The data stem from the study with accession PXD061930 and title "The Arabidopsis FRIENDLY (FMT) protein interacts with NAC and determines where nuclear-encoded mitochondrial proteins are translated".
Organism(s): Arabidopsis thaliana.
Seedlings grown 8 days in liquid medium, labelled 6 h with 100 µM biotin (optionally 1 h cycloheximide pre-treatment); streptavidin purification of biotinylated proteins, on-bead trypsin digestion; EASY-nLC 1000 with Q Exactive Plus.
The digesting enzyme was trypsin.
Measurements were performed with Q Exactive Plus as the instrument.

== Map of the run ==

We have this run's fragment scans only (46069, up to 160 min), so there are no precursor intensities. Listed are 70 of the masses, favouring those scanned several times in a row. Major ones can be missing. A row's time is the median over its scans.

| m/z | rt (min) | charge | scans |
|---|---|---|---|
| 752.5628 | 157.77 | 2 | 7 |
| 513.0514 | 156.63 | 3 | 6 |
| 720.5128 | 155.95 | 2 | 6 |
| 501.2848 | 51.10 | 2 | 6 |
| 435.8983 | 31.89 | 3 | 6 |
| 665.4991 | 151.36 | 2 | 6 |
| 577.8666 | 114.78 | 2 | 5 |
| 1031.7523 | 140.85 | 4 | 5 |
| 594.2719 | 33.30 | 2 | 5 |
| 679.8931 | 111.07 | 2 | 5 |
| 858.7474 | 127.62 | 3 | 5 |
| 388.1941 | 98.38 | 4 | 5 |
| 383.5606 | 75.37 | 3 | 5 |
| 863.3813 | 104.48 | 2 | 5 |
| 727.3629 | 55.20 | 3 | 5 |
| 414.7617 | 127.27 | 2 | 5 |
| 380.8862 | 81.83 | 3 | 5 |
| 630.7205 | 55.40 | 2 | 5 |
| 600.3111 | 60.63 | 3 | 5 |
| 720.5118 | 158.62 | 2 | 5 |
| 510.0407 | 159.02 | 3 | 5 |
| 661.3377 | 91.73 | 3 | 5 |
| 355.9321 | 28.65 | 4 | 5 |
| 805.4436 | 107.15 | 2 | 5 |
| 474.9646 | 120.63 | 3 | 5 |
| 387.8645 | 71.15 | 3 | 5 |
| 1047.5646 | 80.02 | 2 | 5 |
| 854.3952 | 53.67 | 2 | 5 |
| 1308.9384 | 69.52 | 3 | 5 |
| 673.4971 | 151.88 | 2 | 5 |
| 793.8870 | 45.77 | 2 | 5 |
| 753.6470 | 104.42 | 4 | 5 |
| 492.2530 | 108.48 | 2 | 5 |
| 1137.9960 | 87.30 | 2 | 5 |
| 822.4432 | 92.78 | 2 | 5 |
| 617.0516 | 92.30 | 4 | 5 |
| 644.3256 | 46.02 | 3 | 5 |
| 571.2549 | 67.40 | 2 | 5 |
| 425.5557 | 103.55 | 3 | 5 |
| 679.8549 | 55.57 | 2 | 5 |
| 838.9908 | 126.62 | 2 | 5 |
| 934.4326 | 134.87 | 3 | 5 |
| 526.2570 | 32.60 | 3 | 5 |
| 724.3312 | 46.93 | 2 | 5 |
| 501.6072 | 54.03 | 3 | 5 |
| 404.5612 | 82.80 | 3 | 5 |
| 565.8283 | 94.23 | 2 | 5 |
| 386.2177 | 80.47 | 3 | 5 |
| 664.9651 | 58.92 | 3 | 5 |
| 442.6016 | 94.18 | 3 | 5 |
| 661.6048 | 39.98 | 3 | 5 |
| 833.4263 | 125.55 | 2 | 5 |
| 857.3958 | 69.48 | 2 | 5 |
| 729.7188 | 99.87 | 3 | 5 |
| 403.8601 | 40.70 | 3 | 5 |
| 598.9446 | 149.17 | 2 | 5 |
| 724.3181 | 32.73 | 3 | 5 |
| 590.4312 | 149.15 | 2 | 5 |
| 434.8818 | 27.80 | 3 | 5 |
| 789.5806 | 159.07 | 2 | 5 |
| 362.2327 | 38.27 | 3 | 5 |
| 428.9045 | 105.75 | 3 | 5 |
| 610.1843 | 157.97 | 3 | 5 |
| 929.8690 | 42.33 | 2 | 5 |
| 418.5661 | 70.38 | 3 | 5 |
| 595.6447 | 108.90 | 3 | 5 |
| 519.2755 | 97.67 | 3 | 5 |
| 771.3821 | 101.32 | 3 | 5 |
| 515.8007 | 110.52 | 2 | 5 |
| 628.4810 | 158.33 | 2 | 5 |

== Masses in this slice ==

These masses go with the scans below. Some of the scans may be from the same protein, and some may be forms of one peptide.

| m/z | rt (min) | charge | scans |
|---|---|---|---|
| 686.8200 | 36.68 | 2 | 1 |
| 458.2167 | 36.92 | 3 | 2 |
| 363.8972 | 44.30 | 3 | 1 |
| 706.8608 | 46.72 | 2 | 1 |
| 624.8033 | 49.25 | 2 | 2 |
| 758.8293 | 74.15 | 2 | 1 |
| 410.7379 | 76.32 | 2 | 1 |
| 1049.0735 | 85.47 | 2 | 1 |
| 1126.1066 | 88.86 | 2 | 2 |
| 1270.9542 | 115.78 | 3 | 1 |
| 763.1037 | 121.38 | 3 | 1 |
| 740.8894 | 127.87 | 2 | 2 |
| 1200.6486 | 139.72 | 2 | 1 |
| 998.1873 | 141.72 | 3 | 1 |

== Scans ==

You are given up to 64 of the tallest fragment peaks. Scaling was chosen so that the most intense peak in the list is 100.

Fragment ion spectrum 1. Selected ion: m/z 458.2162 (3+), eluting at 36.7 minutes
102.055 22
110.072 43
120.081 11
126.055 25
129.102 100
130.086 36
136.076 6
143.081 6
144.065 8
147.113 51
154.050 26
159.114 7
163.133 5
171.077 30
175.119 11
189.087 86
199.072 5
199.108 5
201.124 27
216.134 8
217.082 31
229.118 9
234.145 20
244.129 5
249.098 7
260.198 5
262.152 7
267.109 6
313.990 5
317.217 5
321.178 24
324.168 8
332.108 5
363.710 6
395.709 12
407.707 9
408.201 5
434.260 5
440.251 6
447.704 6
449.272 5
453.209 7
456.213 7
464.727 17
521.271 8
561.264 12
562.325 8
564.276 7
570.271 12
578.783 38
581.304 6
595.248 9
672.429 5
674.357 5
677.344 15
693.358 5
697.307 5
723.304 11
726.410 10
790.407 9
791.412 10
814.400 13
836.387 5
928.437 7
Match: SEDLNHDQLSSK
Reliability: very high, 99%
Source protein: FAM63A-like protein (DUF544) (At4g11860, Q8LE63)
Marked peaks: imm E at 102.055; imm H at 110.072; y1-18 at 129.102; y1-17 at 130.086; y1 at 147.113; a2 at 189.087; b2-18 at 199.072; internal-LS at 201.124; y2-18 at 216.134; b2 at 217.082; internal-DL at 229.118; y2 at 234.145; y3 at 321.178; b3 at 332.108; y7(2+) at 407.707; y4 at 434.260; y8-17(2+) at 456.213; y8(2+) at 464.727; y9(2+) at 521.271; y5 at 562.325; y10-17(2+) at 570.271; y10(2+) at 578.783; y6 at 677.344; y7 at 814.400; y8 at 928.437
Probably mixed in: KSVHEPM(+15.99)QTGLK, 3+, precursor 457.57. Ions: y2 at 260.198; y3 at 317.217; b5 at 581.304; y6 at 693.358; y7 at 790.407

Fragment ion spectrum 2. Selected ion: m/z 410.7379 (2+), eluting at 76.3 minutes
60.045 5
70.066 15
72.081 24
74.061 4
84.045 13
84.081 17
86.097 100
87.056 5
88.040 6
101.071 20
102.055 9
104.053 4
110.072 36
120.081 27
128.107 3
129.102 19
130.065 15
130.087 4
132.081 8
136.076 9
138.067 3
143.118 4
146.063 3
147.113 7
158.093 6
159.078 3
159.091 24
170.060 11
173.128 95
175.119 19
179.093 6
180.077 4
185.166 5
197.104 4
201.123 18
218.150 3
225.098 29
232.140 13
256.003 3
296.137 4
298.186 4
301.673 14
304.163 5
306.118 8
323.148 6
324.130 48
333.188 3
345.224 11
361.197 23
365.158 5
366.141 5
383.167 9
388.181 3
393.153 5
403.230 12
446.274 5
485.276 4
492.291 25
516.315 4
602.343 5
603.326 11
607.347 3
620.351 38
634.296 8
Match: SIQFLGR
Reliability: low, 50%
Other candidates: SLQFLGR, low, 50%
Source protein: FAM63A-like protein (DUF544) (At4g11860, Q8LE63)
Marked peaks (best match): a1 at 60.045; imm Q-17 at 84.045; imm L/I at 86.097; imm Q at 101.071; imm F at 120.081; y1-17 at 158.093; a2 at 173.128; y1 at 175.119; b2 at 201.123; y2 at 232.140; y3 at 345.224; y4 at 492.291; y5-17 at 603.326; y5 at 620.351

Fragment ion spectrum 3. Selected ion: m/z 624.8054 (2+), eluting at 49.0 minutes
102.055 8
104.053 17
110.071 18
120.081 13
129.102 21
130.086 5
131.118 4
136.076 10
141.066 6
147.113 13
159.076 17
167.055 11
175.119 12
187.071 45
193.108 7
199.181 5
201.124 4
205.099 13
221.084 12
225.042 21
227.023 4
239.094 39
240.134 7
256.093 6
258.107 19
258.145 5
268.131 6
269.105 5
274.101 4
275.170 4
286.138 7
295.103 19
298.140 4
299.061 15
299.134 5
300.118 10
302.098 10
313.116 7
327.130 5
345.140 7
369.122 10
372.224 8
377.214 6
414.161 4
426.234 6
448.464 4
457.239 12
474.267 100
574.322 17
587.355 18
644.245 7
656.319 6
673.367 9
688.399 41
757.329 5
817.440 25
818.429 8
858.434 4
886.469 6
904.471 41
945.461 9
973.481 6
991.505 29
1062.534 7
Match: ADASSETIPTTR
Reliability: very high, 99%
Source protein: hypothetical protein (AT9943_LOCUS20275, A0A7G2FAW0)
Marked peaks: imm E at 102.055; a2 at 159.076; y1 at 175.119; b2 at 187.071; internal-DAS-18 at 256.093; b3 at 258.107; internal-DAS at 274.101; b4-18 at 327.130; b4 at 345.140; y3 at 377.214; b5-18 at 414.161; y4-17 at 457.239; y4 at 474.267; y5 at 587.355; b7-18 at 644.245; y6 at 688.399; b8-18 at 757.329; y7 at 817.440; y8-18 at 886.469; y8 at 904.471; y9 at 991.505; y10 at 1062.534

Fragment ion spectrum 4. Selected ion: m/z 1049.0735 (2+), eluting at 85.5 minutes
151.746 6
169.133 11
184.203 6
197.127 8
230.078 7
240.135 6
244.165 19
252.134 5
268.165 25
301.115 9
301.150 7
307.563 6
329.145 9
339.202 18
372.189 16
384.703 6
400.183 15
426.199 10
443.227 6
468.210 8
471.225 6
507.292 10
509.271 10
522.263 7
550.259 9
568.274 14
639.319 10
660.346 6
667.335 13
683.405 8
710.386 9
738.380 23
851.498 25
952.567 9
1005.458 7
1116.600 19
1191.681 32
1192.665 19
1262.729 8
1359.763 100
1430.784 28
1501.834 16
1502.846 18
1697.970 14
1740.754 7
Match: GGDVAPVAAPAPAATPAPTAAVPK
Reliability: high, 90%
Source protein: Large ribosomal subunit protein eL19x (RPL19A, Q9SRX2)
Marked peaks: internal-PV-28 at 169.133; internal-PV at 197.127; b3 at 230.078; internal-AAP at 240.135; y2 at 244.165; internal-VAP at 268.165; a4 at 301.150; b4 at 329.145; internal-APVA at 339.202; a5 at 372.189; b5 at 400.183; internal-PVAAPA at 507.292; internal-PAPAAT at 509.271; b8 at 667.335; y7 at 683.405; a9 at 710.386; b9 at 738.380; y9 at 851.498; y13 at 1191.681; y14 at 1262.729; y15 at 1359.763; y16 at 1430.784; y17 at 1501.834; y17 isotope at 1502.846; y19 at 1697.970

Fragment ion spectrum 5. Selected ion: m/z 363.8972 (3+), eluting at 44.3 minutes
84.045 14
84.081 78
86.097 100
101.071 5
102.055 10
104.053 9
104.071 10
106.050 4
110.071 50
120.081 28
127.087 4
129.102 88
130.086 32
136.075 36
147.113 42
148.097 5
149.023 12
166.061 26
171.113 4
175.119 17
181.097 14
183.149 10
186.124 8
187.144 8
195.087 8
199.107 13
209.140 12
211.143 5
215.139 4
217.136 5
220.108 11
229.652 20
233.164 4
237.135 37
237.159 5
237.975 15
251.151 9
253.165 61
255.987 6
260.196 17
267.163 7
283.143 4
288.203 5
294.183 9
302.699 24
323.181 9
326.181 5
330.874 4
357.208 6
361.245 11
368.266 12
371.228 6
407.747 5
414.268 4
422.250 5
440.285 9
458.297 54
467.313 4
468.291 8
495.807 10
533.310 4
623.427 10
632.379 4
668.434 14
Match: VHGKPLPTIK
Reliability: very high, 99%
Source protein: Putative elongation factor TypA-like SVR3, chloroplastic (SVR3, F4K410)
Marked peaks: imm K-17 at 84.081; imm L/I at 86.097; imm H at 110.071; y1-18 at 129.102; y1-17 at 130.086; y1 at 147.113; a2 at 209.140; y4(2+) at 229.652; b2 at 237.135; b5-18(2+) at 251.151; y2 at 260.196; internal-HGK at 323.181; y9(3+) at 330.874; y3 at 361.245; b4 at 422.250; y4-18 at 440.285; y4 at 458.297; y9(2+) at 495.807; y6 at 668.434

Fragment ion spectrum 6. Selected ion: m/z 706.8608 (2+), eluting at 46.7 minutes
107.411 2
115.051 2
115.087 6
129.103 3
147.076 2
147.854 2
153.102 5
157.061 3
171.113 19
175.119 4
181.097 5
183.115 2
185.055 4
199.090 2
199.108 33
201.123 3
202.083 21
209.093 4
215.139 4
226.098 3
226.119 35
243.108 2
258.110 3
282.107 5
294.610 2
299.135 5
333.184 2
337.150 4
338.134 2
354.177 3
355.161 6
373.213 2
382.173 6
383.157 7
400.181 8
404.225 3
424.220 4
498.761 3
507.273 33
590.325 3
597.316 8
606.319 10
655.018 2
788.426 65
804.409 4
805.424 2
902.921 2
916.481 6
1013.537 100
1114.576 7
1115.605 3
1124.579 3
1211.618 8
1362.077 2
Match: SNPTPQPTSVAASR
Reliability: very high, 99%
Source protein: FAM63A-like protein (DUF544) (At4g11860, Q8LE63)
Marked peaks: internal-VA at 171.113; y1 at 175.119; internal-PT-18 at 181.097; b2-17 at 185.055; internal-PT at 199.108; b2 at 202.083; internal-PQ at 226.119; b3-17 at 282.107; b3 at 299.135; y3 at 333.184; b4-18 at 382.173; b4-17 at 383.157; b4 at 400.181; y4 at 404.225; internal-PTPQ at 424.220; y10-17(2+) at 498.761; y10(2+) at 507.273; y6 at 590.325; y12-18(2+) at 597.316; y12(2+) at 606.319; y8 at 788.426; y9 at 916.481; y10 at 1013.537; y11 at 1114.576; y12 at 1211.618

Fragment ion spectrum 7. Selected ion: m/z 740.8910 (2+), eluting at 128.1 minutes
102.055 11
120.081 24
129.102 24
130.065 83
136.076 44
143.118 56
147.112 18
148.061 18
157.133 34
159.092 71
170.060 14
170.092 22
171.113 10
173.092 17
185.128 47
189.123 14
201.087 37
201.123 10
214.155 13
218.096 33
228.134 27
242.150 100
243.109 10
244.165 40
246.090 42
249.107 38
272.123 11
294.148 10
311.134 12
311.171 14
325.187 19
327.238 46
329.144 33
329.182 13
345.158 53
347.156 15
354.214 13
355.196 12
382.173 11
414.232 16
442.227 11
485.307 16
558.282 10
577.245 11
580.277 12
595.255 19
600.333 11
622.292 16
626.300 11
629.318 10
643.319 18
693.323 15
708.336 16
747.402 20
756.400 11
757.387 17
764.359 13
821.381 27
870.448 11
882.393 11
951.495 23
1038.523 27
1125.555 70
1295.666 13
Match: no confident match

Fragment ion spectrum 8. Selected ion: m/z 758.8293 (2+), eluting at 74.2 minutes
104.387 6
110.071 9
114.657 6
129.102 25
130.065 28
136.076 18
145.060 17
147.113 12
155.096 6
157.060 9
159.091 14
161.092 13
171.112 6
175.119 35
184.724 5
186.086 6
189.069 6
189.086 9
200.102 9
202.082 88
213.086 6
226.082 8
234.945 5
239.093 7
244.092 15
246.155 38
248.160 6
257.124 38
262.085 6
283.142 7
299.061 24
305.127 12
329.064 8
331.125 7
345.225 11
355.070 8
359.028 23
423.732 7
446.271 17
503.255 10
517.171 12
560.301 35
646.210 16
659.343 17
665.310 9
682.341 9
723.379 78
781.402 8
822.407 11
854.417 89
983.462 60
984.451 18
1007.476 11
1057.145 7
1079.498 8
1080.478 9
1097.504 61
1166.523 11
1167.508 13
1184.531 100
Match: SGGMSNEMYNTVAR
Reliability: very high, 99%
Source protein: ATP-citrate synthase beta chain protein 2 (ACLB-2, Q9FGX1)
Marked peaks: imm Y at 136.076; b2 at 145.060; internal-VA at 171.112; y1 at 175.119; internal-GM at 189.069; b3 at 202.082; internal-NE-18 at 226.082; internal-NE at 244.092; y2 at 246.155; internal-SNE at 331.125; y3 at 345.225; y4 at 446.271; b6-17 at 517.171; b7-17 at 646.210; y6 at 723.379; y7 at 854.417; y8 at 983.462; y9-18 at 1079.498; y9-17 at 1080.478; y9 at 1097.504; y10-18 at 1166.523; y10-17 at 1167.508; y10 at 1184.531

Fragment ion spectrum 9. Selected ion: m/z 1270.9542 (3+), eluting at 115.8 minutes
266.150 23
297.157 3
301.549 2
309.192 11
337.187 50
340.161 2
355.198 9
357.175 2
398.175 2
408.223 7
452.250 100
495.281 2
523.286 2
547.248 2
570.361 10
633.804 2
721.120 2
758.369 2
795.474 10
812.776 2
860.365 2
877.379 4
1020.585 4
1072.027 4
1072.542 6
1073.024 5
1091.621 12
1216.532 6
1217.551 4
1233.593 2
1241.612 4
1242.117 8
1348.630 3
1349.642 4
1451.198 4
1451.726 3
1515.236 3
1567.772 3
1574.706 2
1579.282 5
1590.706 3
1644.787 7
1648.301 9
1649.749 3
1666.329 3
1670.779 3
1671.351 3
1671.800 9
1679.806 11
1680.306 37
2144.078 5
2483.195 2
Match: unidentified

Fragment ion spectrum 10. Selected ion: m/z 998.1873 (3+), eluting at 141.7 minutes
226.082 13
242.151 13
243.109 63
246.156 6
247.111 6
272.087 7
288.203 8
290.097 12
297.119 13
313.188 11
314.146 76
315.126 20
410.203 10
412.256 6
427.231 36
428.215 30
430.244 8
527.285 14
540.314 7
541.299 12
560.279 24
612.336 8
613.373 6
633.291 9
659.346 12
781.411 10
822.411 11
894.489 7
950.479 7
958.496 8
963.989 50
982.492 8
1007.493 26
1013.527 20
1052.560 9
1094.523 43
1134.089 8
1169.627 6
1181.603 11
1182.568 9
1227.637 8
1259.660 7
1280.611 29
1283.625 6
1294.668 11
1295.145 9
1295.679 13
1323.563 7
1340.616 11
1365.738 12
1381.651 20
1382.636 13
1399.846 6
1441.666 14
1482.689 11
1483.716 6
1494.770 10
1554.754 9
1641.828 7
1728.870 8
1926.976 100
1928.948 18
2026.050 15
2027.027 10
Match: NQALIDAGAIVPTSFEALESAIKETFEK
Reliability: very high, 99%
Source protein: ATP-citrate synthase beta chain protein 2 (ACLB-2, Q9FGX1)
Marked peaks: b2-17 at 226.082; internal-GAI at 242.151; b2 at 243.109; b3-17 at 297.119; internal-QAL at 313.188; b3 at 314.146; b4-17 at 410.203; b4 at 427.231; b5 at 540.314; internal-PTSFEA at 633.291; y6 at 781.411; y7 at 894.489; b10-17 at 950.479; y17(2+) at 963.989; y18(2+) at 1013.527; y9 at 1052.560; y21(2+) at 1134.089; y22(2+) at 1169.627; y10 at 1181.603; y11 at 1294.668; y11 isotope at 1295.679; y12 at 1365.738; y13 at 1494.770; y14 at 1641.828; y15 at 1728.870; y17 at 1926.976; y18 at 2026.050

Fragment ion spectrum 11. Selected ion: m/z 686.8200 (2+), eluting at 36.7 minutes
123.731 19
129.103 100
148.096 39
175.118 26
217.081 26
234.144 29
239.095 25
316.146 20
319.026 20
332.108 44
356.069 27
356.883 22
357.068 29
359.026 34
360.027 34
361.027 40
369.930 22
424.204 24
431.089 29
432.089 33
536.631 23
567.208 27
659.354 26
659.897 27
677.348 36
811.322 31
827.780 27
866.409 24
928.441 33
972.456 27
The same neutral mass as scan 1, at another charge and at about the same time. Recurring here: scan 1's b2, b3, y2, y6 and y8.
Match: SEDLNHDQLSSK
Reliability: very high, 99%
Source protein: FAM63A-like protein (DUF544) (At4g11860, Q8LE63)
Marked peaks: y1-18 at 129.103; b2 at 217.081; y2 at 234.144; b3 at 332.108; y6 at 677.348; b7 at 811.322; y8 at 928.441

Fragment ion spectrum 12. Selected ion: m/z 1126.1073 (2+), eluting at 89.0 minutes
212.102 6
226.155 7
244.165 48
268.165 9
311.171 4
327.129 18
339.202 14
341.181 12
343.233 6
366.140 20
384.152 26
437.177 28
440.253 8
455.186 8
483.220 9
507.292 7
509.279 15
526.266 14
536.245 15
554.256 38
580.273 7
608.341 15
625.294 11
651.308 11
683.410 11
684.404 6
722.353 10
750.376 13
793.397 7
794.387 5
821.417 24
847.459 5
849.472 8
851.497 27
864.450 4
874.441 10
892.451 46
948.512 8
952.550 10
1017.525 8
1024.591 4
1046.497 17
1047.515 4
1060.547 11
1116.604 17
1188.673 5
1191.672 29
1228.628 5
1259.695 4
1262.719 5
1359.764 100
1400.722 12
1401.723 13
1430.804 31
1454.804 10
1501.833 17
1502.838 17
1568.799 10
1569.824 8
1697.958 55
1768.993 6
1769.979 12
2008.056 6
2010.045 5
Against scan 4, the neutral mass is about 154.07 Da heavier. Recurring here: that scan's y7, y9, y13, y14, y15, y16, y17 and y19. Shifted by that mass: scan 4's b3 to 384.152 (b5 here), b4 to 483.220 (b6 here), b5 to 554.256 (b7 here), b8 to 821.417 (b10 here), b9 to 892.451 (b11 here).
Match: GPGGDVAPVAAPAPAATPAPTAAVPK
Reliability: very high, 98%
Source protein: Large ribosomal subunit protein eL19x (RPL19A, Q9SRX2)
Marked peaks: b3 at 212.102; y2-18 at 226.155; y2 at 244.165; internal-VAP at 268.165; internal-AAPA at 311.171; internal-PGGD at 327.129; internal-APVA at 339.202; internal-PAAT at 341.181; y3 at 343.233; b5-18 at 366.140; b5 at 384.152; internal-PTAAV at 440.253; b6 at 483.220; internal-PVAAPA at 507.292; b7-18 at 536.245; b7 at 554.256; b8 at 651.308; y7 at 683.410; b9 at 750.376; b10 at 821.417; y19(2+) at 849.472; y9 at 851.497; a11 at 864.450; b11-18 at 874.441; b11 at 892.451; y10 at 952.550; b13 at 1060.547; y13 at 1191.672; b15 at 1228.628; y14 at 1262.719; y15 at 1359.764; b17 at 1400.722; b17 isotope at 1401.723; y16 at 1430.804; y17 at 1501.833; y17 isotope at 1502.838; b19 at 1568.799; y19 at 1697.958; y20 at 1768.993; b24 at 2008.056

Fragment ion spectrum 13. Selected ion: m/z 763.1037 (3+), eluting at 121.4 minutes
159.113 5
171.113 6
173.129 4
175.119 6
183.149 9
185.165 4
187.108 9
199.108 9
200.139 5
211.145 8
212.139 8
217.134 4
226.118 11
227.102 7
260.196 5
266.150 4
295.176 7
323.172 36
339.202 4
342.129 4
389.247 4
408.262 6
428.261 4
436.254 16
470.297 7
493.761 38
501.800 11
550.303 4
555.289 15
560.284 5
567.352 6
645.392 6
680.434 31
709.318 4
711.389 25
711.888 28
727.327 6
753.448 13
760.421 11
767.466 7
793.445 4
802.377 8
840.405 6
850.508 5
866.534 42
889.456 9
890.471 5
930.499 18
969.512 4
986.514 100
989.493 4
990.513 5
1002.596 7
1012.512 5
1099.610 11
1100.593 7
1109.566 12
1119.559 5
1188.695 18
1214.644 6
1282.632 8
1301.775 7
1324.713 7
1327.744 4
Match: VSPIKEVIPPQIPEDLNSAIK
Reliability: very high, 99%
Source protein: ATP-citrate synthase beta chain protein 2 (ACLB-2, Q9FGX1)
Marked peaks: a2 at 159.113; internal-PI-28 at 183.149; b2 at 187.108; internal-PE-28 at 199.108; internal-PI at 211.145; internal-PQ at 226.118; internal-PE at 227.102; y2 at 260.196; b3-18 at 266.150; internal-PPQ at 323.172; internal-PQI at 339.202; internal-PED at 342.129; internal-IPPQ at 436.254; internal-IKEV at 470.297; y9(2+) at 493.761; y10(2+) at 550.303; internal-PIKEV at 567.352; y6 at 645.392; internal-PIKEVI at 680.434; y13(2+) at 711.389; y13(2+) isotope at 711.888; b7 at 753.448; y7 at 760.421; b8 at 866.534; y8 at 889.456; y9 at 986.514; y10 at 1099.610; b11 at 1188.695; b12 at 1301.775; y12 at 1324.713

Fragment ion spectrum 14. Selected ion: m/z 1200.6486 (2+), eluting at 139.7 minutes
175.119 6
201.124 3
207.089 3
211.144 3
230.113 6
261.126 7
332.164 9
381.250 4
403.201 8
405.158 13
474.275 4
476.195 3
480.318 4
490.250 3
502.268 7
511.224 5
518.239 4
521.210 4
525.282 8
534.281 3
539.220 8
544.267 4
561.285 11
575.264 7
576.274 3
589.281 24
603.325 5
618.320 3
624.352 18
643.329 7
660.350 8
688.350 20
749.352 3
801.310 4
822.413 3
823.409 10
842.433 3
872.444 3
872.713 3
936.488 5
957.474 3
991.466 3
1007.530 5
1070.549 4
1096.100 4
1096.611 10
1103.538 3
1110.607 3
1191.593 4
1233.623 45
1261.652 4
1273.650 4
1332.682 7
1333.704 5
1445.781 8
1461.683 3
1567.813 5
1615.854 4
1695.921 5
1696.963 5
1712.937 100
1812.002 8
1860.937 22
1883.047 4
Match: WAM(+15.99)LAVPGILVPEALGYGNWVK
Reliability: very high, 98%
Source protein: Chlorophyll a-b binding protein 6, chloroplastic (LHCA1, Q01667)
Marked peaks: internal-M(+15.99)L at 261.126; internal-AM(+15.99)L at 332.164; internal-LAVP at 381.250; internal-AM(+15.99)LA at 403.201; b3 at 405.158; internal-PGILV at 480.318; a4 at 490.250; b4 at 518.239; internal-YGNW at 521.210; b5-64 at 525.282; a5 at 561.285; b5 at 589.281; y5 at 603.325; b6-64 at 624.352; a6 at 660.350; b6 at 688.350; y6-17 at 749.352; y7 at 823.409; b8 at 842.433; y8 at 936.488; y9 at 1007.530; y11 at 1233.623; y12 at 1332.682; y13 at 1445.781; y16-17 at 1695.921; y16 at 1712.937; y17 at 1812.002; y18 at 1883.047

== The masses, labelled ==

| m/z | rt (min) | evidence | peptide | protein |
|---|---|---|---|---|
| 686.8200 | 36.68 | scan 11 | SEDLNHDQLSSK | FAM63A-like protein (DUF544) (Q8LE63) |
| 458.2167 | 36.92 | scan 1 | SEDLNHDQLSSK | FAM63A-like protein (DUF544) (Q8LE63) |
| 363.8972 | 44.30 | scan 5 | VHGKPLPTIK | SVR3 |
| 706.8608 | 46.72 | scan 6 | SNPTPQPTSVAASR | FAM63A-like protein (DUF544) (Q8LE63) |
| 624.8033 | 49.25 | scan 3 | ADASSETIPTTR | hypothetical protein (A0A7G2FAW0) |
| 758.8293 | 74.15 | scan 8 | SGGMSNEMYNTVAR | ACLB-2 |
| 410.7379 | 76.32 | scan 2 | SIQFLGR (I or L uncertain) | FAM63A-like protein (DUF544) (Q8LE63) |
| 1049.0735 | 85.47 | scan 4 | GGDVAPVAAPAPAATPAPTAAVPK | RPL19A |
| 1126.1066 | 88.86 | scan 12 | GPGGDVAPVAAPAPAATPAPTAAVPK | RPL19A |
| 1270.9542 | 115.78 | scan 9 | no label | - |
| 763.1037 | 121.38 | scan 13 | VSPIKEVIPPQIPEDLNSAIK | ACLB-2 |
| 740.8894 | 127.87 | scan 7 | no label | - |
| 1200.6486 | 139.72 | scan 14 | WAM(+15.99)LAVPGILVPEALGYGNWVK | LHCA1 |
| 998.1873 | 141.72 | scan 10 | NQALIDAGAIVPTSFEALESAIKETFEK | ACLB-2 |

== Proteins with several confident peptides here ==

- Scans 1, 2, 6 and 11: 3 peptides of FAM63A-like protein (DUF544) (At4g11860, Q8LE63). These scans cover residues 42-48, 337-348 and 632-645 of its 682 residues.
- Scans 4 and 12: 2 peptides of Large ribosomal subunit protein eL19x (RPL19A, Q9SRX2). These scans cover residues 184-209 of its 214 residues.
- Scans 8, 10 and 13: 3 peptides of ATP-citrate synthase beta chain protein 2 (ACLB-2, Q9FGX1). These scans cover residues 176-189, 289-316 and 323-343 of its 608 residues.